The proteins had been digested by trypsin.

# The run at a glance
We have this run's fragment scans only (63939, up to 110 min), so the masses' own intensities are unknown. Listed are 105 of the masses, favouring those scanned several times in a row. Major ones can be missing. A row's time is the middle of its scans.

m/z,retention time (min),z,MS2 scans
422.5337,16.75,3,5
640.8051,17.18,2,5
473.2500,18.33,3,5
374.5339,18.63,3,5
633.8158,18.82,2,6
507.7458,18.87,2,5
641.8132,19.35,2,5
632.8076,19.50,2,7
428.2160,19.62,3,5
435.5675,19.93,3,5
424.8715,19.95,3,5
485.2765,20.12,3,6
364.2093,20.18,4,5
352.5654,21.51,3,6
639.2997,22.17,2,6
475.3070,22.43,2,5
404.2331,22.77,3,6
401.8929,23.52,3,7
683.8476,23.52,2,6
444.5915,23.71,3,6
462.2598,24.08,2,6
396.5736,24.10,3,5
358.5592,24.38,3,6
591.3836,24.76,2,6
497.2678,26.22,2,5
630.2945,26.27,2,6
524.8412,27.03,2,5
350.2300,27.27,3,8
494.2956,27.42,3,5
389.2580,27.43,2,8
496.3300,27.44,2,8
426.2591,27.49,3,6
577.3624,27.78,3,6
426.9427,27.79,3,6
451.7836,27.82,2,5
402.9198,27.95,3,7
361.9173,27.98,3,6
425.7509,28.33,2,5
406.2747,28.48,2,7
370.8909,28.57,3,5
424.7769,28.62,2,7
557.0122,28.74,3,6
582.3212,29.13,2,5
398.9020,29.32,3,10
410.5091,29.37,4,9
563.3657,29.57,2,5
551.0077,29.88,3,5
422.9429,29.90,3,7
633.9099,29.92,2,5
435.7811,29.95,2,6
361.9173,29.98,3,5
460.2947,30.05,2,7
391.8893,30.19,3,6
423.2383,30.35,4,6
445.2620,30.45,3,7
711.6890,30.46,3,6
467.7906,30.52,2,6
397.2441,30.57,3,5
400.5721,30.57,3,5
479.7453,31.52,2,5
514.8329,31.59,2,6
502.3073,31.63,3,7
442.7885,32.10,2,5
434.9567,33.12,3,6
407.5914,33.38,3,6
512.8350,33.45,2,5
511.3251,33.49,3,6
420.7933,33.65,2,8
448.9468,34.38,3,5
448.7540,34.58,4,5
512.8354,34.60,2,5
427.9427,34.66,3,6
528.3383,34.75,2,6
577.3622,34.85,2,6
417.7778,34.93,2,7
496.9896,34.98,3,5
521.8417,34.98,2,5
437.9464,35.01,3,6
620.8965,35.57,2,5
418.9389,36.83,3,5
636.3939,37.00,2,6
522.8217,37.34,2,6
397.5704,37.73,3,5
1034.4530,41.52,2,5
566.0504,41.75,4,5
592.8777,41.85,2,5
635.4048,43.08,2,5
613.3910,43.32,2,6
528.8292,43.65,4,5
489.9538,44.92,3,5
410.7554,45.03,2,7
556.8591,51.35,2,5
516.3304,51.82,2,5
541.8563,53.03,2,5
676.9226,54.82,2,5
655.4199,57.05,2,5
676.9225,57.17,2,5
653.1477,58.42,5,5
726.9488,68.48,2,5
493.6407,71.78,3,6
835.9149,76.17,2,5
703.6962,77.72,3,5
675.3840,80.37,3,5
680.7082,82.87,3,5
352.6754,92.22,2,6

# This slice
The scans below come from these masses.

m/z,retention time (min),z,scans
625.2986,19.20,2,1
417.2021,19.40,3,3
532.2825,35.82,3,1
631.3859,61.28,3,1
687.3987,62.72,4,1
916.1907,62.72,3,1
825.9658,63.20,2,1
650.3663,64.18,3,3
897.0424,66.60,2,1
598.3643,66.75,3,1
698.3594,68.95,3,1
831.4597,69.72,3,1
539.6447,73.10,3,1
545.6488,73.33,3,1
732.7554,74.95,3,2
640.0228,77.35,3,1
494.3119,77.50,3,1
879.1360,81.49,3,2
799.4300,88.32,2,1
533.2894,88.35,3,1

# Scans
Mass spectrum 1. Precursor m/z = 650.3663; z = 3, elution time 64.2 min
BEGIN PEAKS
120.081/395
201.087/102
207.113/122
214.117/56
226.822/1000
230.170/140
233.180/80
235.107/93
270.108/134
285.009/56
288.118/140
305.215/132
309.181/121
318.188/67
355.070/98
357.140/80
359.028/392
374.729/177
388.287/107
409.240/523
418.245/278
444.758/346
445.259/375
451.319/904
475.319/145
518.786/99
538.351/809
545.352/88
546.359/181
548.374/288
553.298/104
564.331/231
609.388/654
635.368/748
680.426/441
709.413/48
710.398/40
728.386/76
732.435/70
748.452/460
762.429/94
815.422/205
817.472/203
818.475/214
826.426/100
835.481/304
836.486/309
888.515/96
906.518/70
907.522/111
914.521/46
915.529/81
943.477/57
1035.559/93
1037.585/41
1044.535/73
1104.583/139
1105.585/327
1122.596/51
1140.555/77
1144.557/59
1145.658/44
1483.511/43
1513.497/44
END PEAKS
Rank 1: [TMTpro]-TASALSAESFAASK[TMTpro] (very strong)
Assigned peaks:
imm F	120.081
int. AE	201.087
int. SF-CO	207.113
int. SF	235.107
int. SAE-H2O	270.108
int. SAE	288.118
whole tag	305.215
y1	451.319
y2	538.351
b3	564.331
y3	609.388
b4	635.368
y4	680.426
y12-NH3++	728.386
b5	748.452
b6-H2O	817.472
b6-H2O M+1	818.475
b6	835.481
b6 M+1	836.486
b7-H2O	888.515
b7	906.518
y6	914.521
b8	1035.559
b9-H2O	1104.583
b9	1122.596

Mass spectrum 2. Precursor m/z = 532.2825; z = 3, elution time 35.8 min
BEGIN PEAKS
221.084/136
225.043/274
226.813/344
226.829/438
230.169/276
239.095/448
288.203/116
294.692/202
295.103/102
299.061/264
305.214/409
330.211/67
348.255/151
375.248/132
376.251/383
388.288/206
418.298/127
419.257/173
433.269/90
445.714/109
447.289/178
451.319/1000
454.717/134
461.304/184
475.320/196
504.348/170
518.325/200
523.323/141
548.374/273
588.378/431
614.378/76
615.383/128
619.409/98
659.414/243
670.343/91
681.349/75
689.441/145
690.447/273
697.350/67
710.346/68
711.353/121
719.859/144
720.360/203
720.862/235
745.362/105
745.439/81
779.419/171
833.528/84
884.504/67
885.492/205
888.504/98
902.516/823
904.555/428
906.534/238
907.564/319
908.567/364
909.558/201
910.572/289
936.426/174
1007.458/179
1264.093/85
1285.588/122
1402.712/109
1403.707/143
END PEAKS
Rank 1: [Acetyl]-M[Oxidation]DTRFVQAHK[TMTpro] (strong)
Assigned peaks:
y2++	294.692
whole tag	305.214
y3++	330.211
y1	451.319
y2	588.378
y3	659.414
b7	936.426
b8	1007.458

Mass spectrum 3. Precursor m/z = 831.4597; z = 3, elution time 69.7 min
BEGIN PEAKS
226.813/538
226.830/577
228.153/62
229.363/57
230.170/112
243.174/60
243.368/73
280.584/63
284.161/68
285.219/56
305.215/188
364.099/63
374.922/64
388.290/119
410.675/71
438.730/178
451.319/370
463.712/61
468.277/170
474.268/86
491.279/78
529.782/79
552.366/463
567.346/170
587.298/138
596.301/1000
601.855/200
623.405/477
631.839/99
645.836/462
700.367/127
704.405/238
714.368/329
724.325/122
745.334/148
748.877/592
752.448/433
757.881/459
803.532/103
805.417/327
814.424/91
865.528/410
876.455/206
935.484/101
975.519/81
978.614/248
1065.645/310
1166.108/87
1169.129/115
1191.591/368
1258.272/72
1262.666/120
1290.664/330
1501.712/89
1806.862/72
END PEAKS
Rank 1: [TMTpro]-YVHGDVTDVHSLLEATK[TMTpro] (very strong)
Assigned peaks:
whole tag	305.215
b5++	438.730
y1	451.319
b1	468.277
b7-H2O++	529.782
y2	552.366
b2	567.346
b8-H2O++	587.298
b8++	596.301
y8++	601.855
y3	623.405
b9++	645.836
b3	704.405
b10++	714.368
b11-H2O++	748.877
y4	752.448
b11++	757.881
b12-H2O++	805.417
b12++	814.424
y5	865.528
b5	876.455
b14++	935.484
b6	975.519
y6	978.614
y7	1065.645
b8	1191.591
a9	1262.666
b9	1290.664

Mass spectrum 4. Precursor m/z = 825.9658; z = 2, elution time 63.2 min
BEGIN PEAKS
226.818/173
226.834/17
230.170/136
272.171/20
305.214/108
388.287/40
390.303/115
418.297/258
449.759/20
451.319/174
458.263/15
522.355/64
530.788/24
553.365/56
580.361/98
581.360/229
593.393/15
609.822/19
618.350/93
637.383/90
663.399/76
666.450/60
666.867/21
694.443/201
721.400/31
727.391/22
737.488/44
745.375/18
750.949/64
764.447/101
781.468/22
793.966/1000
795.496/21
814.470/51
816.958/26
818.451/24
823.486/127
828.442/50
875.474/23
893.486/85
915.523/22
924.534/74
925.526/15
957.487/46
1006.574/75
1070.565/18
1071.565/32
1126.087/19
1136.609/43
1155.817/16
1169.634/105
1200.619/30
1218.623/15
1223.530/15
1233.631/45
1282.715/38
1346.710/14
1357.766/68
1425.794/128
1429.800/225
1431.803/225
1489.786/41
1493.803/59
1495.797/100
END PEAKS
Rank 1: [TMTpro]-LYIETM[Oxidation]EK[TMTpro] (very strong)
Assigned peaks:
whole tag	305.214
a1	390.303
b1	418.297
y1	451.319
a2	553.365
y2	580.361
b2	581.360
y3-CH4SO	663.399
a3	666.450
b3	694.443
y3	727.391
y4-CH4SO	764.447
parent-CH4SO++	793.966
a4	795.496
parent-H2O++	816.958
b4	823.486
y4	828.442
y5-CH4SO	893.486
b5	924.534
y5	957.487
y6-CH4SO	1006.574
y6	1070.565
b6	1071.565
b7-CH4SO	1136.609
y7-CH4SO	1169.634
b7	1200.619
y7	1233.631
Likely interfering peptide: [TMTpro]-GQQPVTYGTLTTAASTAAK[TMTpro] [z=3] - y2 522.355, y3 593.393, b3 618.350, y5 781.468, b5 814.470, b6 915.523

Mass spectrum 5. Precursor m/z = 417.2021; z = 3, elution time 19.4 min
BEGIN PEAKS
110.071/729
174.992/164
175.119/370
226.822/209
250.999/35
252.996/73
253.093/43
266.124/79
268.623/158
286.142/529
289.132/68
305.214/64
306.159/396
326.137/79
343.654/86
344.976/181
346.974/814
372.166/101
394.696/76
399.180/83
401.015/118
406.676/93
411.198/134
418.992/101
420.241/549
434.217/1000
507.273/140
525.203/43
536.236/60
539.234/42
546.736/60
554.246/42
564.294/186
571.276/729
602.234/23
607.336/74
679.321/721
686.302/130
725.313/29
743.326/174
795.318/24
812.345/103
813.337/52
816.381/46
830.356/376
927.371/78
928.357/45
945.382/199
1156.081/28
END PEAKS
Rank 1: [TMTpro]-DSGDHQMR (very strong)
Assigned peaks:
imm H	110.071
y1	175.119
int. DH	253.093
int. HQ	266.124
y4++	286.142
y2-NH3	289.132
whole tag	305.214
y2	306.159
y5++	343.654
y6++	372.166
y7-H2O++	406.676
parent-H2O+++	411.198
b1	420.241
y3	434.217
b2	507.273
y4-NH3	554.246
b3	564.294
y4	571.276
b4	679.321
y5	686.302
y6-H2O	725.313
y6	743.326
y7-H2O	812.345
y7-NH3	813.337
b5	816.381
y7	830.356

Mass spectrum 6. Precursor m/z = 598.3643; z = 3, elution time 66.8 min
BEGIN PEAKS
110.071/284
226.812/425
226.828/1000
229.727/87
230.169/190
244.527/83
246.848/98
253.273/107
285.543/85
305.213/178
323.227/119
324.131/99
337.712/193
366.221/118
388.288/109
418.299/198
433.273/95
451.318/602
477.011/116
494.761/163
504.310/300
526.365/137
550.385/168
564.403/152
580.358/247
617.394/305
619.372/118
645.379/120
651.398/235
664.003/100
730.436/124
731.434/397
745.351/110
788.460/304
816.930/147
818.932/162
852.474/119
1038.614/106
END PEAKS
Rank 1: [TMTpro]-GAALNGIQIAEK[TMTpro] (very strong)
Assigned peaks:
whole tag	305.213
b2	433.273
y1	451.318
b3	504.310
y2	580.358
b4	617.394
y9++	645.379
y3	651.398
b5	731.434
b6	788.460

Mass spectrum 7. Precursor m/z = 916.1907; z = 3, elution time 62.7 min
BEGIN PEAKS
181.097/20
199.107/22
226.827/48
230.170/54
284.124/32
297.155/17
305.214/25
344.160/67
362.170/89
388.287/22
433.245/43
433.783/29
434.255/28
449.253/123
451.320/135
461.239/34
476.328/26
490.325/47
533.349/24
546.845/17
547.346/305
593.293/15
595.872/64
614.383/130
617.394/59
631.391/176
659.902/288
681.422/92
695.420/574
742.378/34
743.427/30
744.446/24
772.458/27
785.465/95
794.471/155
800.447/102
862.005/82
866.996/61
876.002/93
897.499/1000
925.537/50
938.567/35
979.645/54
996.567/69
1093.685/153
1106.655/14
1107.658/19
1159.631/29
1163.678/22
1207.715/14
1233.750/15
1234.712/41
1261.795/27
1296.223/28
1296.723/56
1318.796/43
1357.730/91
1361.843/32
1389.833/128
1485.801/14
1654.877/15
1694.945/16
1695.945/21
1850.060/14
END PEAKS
Rank 1: [TMTpro]-EK[TMTpro]INPAGAPTYVPGEYK[TMTpro] (very strong)
Assigned peaks:
int. PT-H2O	181.097
int. PT	199.107
int. PGE	284.124
int. PAGA	297.155
whole tag	305.214
int. PTY-H2O	344.160
int. PTY	362.170
b2++	433.783
b1	434.255
y5++	449.253
y1	451.320
int. PTYV	461.239
b3++	490.325
b4++	547.346
b5++	595.872
y2	614.383
b6++	631.391
b7++	659.902
b8++	695.420
y3	743.427
b10-H2O++	785.465
b10++	794.471
y4	800.447
b11-H2O++	866.996
b11++	876.002
y5	897.499
b12++	925.537
b3	979.645
y6	996.567
b4	1093.685
y7	1159.631
b7	1318.796
y9	1357.730
a8	1361.843
b8	1389.833
y11	1485.801
b12	1850.060

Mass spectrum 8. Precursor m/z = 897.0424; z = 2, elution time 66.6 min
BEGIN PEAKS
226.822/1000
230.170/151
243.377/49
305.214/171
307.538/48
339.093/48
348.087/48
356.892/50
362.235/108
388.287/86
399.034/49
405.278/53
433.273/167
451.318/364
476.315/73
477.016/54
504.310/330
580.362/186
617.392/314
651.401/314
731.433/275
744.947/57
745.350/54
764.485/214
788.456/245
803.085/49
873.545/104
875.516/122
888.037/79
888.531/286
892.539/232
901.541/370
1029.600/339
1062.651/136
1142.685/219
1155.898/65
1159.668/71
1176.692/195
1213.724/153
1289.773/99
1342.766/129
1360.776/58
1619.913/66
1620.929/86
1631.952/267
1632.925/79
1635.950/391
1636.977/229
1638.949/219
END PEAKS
The same neutral mass as scan 6, in a different charge state and at about the same time. Shared peaks include scan 6's b2, b3, b4, b5, b6, y1, y2 and y3.
Rank 1: [TMTpro]-GAALNGIQIAEK[TMTpro] (very strong)
Assigned peaks:
whole tag	305.214
b1	362.235
a2	405.278
b2	433.273
y1	451.318
a3	476.315
b3	504.310
y2	580.362
b4	617.392
y3	651.401
b5	731.433
y4	764.485
b6	788.456
a7	873.545
y5-NH3	875.516
parent-H2O++	888.037
parent-NH3++	888.531
y5	892.539
b7	901.541
b8	1029.600
y7	1062.651
b9	1142.685
y8-NH3	1159.668
y8	1176.692
b10	1213.724
y9	1289.773
b11	1342.766

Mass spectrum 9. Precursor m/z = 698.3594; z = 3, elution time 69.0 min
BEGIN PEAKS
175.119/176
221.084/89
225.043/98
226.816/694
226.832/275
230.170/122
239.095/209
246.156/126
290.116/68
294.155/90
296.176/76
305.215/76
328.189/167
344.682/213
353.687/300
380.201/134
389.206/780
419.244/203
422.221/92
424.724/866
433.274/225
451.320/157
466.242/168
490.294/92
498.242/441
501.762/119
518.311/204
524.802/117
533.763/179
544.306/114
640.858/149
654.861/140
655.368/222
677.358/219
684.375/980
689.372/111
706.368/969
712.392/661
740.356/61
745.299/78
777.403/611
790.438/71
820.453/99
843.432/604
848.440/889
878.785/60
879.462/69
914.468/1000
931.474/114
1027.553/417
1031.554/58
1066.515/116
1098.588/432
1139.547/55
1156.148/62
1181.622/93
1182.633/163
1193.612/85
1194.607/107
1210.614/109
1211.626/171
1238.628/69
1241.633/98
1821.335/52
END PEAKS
Rank 1: [TMTpro]-QGTDAAM[Oxidation]ALAMGHVMLR (very strong)
Assigned peaks:
y1	175.119
int. AAM[Oxidation]	290.116
int. GHV	294.155
whole tag	305.215
y5++	328.189
y3	419.244
y7++	422.221
b1	433.274
b2	490.294
y4	518.311
y5	655.368
b4	706.368
y6	712.392
b5	777.403
a6	820.453
y7	843.432
b6	848.440
y8	914.468
b7-CH4SO	931.474
y9	1027.553
b8	1066.515
y10	1098.588
y11-CH4SO	1181.622

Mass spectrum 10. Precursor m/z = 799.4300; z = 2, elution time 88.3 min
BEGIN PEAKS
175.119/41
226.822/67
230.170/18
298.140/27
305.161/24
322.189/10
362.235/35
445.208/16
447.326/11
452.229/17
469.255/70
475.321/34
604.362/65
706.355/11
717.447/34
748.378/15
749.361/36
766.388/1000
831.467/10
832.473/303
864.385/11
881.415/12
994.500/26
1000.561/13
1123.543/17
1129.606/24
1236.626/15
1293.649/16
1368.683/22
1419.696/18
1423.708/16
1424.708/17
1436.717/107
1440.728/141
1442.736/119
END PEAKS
Rank 1: [TMTpro]-GLEIDPAEFFR (very strong)
Assigned peaks:
y1	175.119
int. PAE	298.140
y2-NH3	305.161
y2	322.189
b1	362.235
int. PAEF	445.208
a2	447.326
y3-NH3	452.229
y3	469.255
b2	475.321
b3	604.362
b4	717.447
y6-H2O	748.378
y6-NH3	749.361
y6	766.388
b5	832.473
y7-NH3	864.385
y7	881.415
y8	994.500
b7	1000.561
y9	1123.543
b8	1129.606
y10	1236.626

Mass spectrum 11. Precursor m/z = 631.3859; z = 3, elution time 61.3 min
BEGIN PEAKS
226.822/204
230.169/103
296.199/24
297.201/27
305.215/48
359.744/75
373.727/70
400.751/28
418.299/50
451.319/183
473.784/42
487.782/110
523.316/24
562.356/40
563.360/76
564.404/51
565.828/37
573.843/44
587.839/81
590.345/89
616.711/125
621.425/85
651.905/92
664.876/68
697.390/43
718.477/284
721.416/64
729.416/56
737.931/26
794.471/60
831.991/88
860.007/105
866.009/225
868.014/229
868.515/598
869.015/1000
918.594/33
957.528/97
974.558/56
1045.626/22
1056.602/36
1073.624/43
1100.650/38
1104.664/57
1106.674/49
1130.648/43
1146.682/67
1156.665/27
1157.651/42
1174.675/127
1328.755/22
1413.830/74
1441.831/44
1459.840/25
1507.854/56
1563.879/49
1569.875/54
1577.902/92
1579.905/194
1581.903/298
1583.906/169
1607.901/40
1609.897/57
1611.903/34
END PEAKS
Rank 1: [TMTpro]-LGDRVEVTPGLK[TMTpro] (very strong)
Assigned peaks:
whole tag	305.215
y4++	359.744
b4++	373.727
b1	418.299
y1	451.319
b6++	487.782
a3	562.356
y2	564.404
b8++	587.839
b3	590.345
y3	621.425
y9++	651.905
b10++	664.876
y4	718.477
b11++	721.416
b4-NH3	729.416
y11++	737.931
y6	918.594
b6-NH3	957.528
b6	974.558
a7	1045.626
b7-NH3	1056.602
b7	1073.624
a8	1146.682
b8-H2O	1156.665
b8-NH3	1157.651
b8	1174.675
b10	1328.755
a11	1413.830
b11	1441.831

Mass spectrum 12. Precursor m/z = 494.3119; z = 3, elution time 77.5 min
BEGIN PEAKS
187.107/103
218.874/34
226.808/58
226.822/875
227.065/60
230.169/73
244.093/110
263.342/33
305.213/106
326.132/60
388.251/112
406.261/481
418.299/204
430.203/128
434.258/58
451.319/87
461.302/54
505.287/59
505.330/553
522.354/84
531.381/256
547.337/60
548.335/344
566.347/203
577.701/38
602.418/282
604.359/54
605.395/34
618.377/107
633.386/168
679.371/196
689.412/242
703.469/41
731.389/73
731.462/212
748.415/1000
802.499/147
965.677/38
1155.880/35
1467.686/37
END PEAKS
Rank 1: no reliable match

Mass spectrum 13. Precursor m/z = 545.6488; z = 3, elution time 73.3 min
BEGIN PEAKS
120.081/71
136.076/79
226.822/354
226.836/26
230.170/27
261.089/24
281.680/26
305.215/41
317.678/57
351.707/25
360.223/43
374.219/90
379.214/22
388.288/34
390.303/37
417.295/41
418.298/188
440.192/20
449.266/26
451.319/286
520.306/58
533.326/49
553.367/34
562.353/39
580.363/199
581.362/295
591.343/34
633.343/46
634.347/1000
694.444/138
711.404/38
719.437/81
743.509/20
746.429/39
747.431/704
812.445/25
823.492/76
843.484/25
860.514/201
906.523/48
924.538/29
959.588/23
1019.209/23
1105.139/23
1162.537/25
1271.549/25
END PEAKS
Against scan 4, this peptide measures about 15.99 Da lighter. Recurring here: that scan's b1, b2, b3, b4, b5, y1 and y2. Shifted by that mass: scan 4's y3 to 711.404, y4 to 812.445.
Rank 1: [TMTpro]-LYIETMEK[TMTpro] (very strong)
Assigned peaks:
imm Y	136.076
y2-H2O++	281.680
whole tag	305.215
a1	390.303
b1	418.298
y1	451.319
a2	553.367
y2-H2O	562.353
y2	580.363
b2	581.362
b3	694.444
y3	711.404
y4	812.445
b4	823.492
b5-H2O	906.523
b5	924.538

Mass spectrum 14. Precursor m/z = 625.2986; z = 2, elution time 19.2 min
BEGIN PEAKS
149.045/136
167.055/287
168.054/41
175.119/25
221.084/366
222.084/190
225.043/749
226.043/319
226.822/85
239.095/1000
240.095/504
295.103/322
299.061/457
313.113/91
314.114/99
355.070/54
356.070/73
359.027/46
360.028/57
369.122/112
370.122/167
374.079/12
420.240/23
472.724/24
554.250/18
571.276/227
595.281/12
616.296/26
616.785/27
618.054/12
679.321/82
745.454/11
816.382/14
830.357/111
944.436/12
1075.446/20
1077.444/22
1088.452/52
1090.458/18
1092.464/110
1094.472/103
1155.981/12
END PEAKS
The same neutral mass as scan 5, at another charge and at about the same time. Recurring here: that scan's b1, b4, b5, y1, y4 and y7.
Rank 1: [TMTpro]-DSGDHQMR (strong)
Assigned peaks:
y1	175.119
b1	420.240
b6++	472.724
y4-NH3	554.250
y4	571.276
parent-H2O++	616.296
parent-NH3++	616.785
b4	679.321
b5	816.382
y7	830.357
b6	944.436

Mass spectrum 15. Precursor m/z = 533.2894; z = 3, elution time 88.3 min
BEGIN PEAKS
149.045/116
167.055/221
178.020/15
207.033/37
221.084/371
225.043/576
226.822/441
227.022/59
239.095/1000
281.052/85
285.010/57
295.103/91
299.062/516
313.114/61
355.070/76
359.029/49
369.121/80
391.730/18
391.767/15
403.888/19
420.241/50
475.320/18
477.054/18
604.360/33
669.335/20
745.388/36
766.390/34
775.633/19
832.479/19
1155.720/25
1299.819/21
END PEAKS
The same neutral mass as scan 10, in a different charge state and at about the same time. Recurring here: that scan's b2, b3, b5 and y6.
Rank 1: [TMTpro]-GLEIDPAEFFR (strong)
Assigned peaks:
b2	475.320
b3	604.360
y5	669.335
y6	766.390
b5	832.479

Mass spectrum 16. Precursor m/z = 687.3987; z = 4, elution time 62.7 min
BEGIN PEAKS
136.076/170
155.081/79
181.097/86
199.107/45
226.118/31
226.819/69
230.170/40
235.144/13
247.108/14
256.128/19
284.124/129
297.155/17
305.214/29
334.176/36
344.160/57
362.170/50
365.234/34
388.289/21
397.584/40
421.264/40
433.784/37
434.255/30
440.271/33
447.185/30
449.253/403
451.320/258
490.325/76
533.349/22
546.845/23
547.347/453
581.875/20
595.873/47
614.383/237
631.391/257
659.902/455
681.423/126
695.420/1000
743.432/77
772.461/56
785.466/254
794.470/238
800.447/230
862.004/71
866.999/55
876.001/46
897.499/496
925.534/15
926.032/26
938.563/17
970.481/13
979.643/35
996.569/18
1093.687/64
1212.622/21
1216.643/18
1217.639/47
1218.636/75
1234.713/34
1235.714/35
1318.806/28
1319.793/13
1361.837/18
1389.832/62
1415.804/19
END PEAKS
The same neutral mass as scan 7, at another charge and at about the same time. Recurring here: that scan's b12++, y1, y2, y3, y4, y5, y5++ and y6.
Rank 1: [TMTpro]-EK[TMTpro]INPAGAPTYVPGEYK[TMTpro] (strong)
Assigned peaks:
imm Y	136.076
int. PG	155.081
int. PT-H2O	181.097
int. PT	199.107
int. PAG	226.118
int. PGE	284.124
int. PAGA	297.155
whole tag	305.214
int. PTY-H2O	344.160
int. PTY	362.170
b2++	433.784
b1	434.255
int. PGEY	447.185
y5++	449.253
y1	451.320
b3++	490.325
b4++	547.347
b5++	595.873
y2	614.383
b6++	631.391
b7++	659.902
b8++	695.420
y3	743.432
b10-H2O++	785.466
b10++	794.470
y4	800.447
b11-H2O++	866.999
b11++	876.001
y5	897.499
b12++	925.534
b12++ M+1	926.032
b3	979.643
y6	996.569
b4	1093.687
b7	1318.806
a8	1361.837
b8	1389.832

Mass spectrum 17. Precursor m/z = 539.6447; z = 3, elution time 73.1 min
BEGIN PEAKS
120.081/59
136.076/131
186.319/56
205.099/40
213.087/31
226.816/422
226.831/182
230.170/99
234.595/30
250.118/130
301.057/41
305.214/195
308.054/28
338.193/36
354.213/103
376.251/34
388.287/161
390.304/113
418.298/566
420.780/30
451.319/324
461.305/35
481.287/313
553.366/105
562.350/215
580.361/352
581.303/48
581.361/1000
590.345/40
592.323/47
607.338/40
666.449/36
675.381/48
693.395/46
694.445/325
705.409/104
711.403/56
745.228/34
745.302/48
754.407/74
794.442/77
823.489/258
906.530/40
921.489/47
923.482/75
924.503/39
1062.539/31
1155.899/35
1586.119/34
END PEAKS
Against scan 13, this peptide measures about 18.01 Da lighter. Recurring here: scan 13's b1, b2, b3, b4, y1, y2 and y3. Shifted by that mass: scan 13's b5 to 906.530, y4 to 794.442.
Rank 1: [TMTpro]-LYIET[Dehydrated]MEK[TMTpro] (strong)
Assigned peaks:
imm Y	136.076
int. ET[Dehydrated]	213.087
whole tag	305.214
a1	390.304
b1	418.298
y1	451.319
a2	553.366
y2-H2O	562.350
y2	580.361
b2	581.361
a3	666.449
y3-H2O	693.395
b3	694.445
y3	711.403
y4	794.442
b4	823.489
b5	906.530
y5	923.482

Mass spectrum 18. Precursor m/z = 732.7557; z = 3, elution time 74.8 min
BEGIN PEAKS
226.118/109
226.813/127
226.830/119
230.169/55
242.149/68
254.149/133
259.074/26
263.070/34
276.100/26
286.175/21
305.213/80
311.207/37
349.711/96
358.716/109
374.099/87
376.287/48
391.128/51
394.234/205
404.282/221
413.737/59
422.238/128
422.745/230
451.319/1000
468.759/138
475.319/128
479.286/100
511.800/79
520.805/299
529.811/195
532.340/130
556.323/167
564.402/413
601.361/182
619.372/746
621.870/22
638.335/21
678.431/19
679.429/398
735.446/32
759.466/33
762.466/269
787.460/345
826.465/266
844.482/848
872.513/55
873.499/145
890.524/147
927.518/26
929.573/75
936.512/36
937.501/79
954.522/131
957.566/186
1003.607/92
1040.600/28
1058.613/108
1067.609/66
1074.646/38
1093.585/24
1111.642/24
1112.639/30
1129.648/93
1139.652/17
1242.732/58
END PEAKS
Rank 1: [TMTpro]-VAGSPAGITALQM[Oxidation]DIK[TMTpro] (very strong)
Assigned peaks:
int. PAG	226.118
int. LQ	242.149
int. M[Oxidation]D	263.070
int. QM[Oxidation]	276.100
int. ITA	286.175
whole tag	305.213
a1	376.287
int. QM[Oxidation]D	391.128
b1	404.282
y4++	413.737
y1	451.319
y5-H2O++	468.759
b2	475.319
b3	532.340
y2	564.402
b4-H2O	601.361
b4	619.372
y3	679.429
a6	759.466
y4-CH4SO	762.466
b6	787.460
y4	826.465
b7	844.482
y5-CH4SO	890.524
a8	929.573
y5-H2O	936.512
y5-NH3	937.501
y5	954.522
b8	957.566
y6-CH4SO	1003.607
b9-H2O	1040.600
b9	1058.613
y6	1067.609
y7-CH4SO	1074.646
b10-H2O	1111.642
b10-H2O M+1	1112.639
b10	1129.648
b11	1242.732

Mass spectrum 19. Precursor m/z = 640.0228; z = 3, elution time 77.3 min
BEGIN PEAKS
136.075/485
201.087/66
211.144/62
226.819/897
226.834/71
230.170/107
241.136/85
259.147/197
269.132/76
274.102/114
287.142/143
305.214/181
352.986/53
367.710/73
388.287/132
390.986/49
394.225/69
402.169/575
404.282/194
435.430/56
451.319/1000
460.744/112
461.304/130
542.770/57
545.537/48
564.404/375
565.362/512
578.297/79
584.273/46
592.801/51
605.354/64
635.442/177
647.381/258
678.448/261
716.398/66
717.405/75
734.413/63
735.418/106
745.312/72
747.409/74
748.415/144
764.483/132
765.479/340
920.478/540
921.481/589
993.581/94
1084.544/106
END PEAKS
Rank 1: [TMTpro]-VGWSADYAEALK[TMTpro] (very strong)
Assigned peaks:
imm Y	136.075
int. SAD	274.102
whole tag	305.214
b1	404.282
y1	451.319
b2	461.304
y2	564.404
y3	635.442
b3	647.381
b4-H2O	716.398
b4	734.413
y4	764.483
b6	920.478
b6 M+1	921.481

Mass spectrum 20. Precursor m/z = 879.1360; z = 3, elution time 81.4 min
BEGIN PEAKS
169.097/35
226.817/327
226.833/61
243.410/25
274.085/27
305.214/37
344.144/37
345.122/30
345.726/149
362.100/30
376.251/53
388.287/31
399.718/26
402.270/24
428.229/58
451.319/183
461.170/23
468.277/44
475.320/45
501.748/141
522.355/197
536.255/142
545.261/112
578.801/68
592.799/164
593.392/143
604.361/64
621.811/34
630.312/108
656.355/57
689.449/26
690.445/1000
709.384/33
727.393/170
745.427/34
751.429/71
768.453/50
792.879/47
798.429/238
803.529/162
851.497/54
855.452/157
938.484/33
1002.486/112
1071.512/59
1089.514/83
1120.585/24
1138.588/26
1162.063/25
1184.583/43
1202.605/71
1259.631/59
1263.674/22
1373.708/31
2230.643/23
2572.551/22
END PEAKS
Rank 1: [TMTpro]-YSTAAGM[Oxidation]SIGIDDMVIPAAK[TMTpro] (very strong)
Assigned peaks:
int. PA	169.097
whole tag	305.214
int. IDD	344.144
y4++	345.726
int. DDM	362.100
y5++	402.270
y1	451.319
int. DDMV	461.170
b1	468.277
y2	522.355
y3	593.392
b3	656.355
y4	690.445
b4-H2O	709.384
b4	727.393
b5	798.429
y5	803.529
b6	855.452
b7-CH4SO	938.484
b7	1002.486
b8-H2O	1071.512
b8	1089.514
b9-H2O	1184.583
b9	1202.605
b10	1259.631

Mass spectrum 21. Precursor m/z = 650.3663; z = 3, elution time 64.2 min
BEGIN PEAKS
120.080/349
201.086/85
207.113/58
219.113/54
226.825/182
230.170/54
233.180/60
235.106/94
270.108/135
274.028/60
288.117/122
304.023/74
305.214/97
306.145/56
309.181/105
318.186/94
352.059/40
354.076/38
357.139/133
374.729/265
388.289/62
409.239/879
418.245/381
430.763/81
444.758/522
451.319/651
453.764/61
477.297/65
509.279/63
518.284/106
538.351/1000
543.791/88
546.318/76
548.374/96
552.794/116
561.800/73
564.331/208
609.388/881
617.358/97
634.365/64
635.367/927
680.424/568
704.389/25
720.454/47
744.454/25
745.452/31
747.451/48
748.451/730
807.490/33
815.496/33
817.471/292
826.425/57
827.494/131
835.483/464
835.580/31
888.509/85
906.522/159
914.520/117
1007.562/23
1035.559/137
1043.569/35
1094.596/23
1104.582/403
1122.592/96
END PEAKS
Same precursor as scan 1 and at about the same time. The peaks in common include that scan's b7, b8, b9, y1, y2, y3, y4 and y6.
Rank 1: [TMTpro]-TASALSAESFAASK[TMTpro] (very strong)
Assigned peaks:
imm F	120.080
int. AE	201.086
int. SF-CO	207.113
int. FA	219.113
int. SF	235.106
int. SAE-H2O	270.108
int. SAE	288.117
whole tag	305.214
int. SFA	306.145
y1	451.319
b2	477.297
y2	538.351
b3-H2O	546.318
b3	564.331
y3	609.388
b4-H2O	617.358
b4	635.367
y4	680.424
a5	720.454
b5	748.451
a6	807.490
b6-H2O	817.471
y5	827.494
b6	835.483
b7-H2O	888.509
b7	906.522
y6	914.520
a8	1007.562
b8	1035.559
y7	1043.569
a9	1094.596
b9-H2O	1104.582
b9	1122.592

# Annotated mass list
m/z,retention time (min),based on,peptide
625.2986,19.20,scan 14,[TMTpro]-DSGDHQMR
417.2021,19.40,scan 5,[TMTpro]-DSGDHQMR
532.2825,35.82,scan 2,[Acetyl]-M[Oxidation]DTRFVQAHK[TMTpro]
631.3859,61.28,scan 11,[TMTpro]-LGDRVEVTPGLK[TMTpro]
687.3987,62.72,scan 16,[TMTpro]-EK[TMTpro]INPAGAPTYVPGEYK[TMTpro]
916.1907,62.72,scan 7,[TMTpro]-EK[TMTpro]INPAGAPTYVPGEYK[TMTpro]
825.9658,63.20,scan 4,[TMTpro]-LYIETM[Oxidation]EK[TMTpro]
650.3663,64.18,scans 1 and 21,[TMTpro]-TASALSAESFAASK[TMTpro]
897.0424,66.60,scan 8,[TMTpro]-GAALNGIQIAEK[TMTpro]
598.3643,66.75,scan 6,[TMTpro]-GAALNGIQIAEK[TMTpro]
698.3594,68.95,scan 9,[TMTpro]-QGTDAAM[Oxidation]ALAMGHVMLR
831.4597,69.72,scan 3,[TMTpro]-YVHGDVTDVHSLLEATK[TMTpro]
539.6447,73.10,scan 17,[TMTpro]-LYIET[Dehydrated]MEK[TMTpro]
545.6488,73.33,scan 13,[TMTpro]-LYIETMEK[TMTpro]
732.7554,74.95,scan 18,[TMTpro]-VAGSPAGITALQM[Oxidation]DIK[TMTpro]
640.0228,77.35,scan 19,[TMTpro]-VGWSADYAEALK[TMTpro]
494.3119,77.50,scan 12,not assigned
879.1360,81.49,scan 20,[TMTpro]-YSTAAGM[Oxidation]SIGIDDMVIPAAK[TMTpro]
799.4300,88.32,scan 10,[TMTpro]-GLEIDPAEFFR
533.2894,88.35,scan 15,[TMTpro]-GLEIDPAEFFR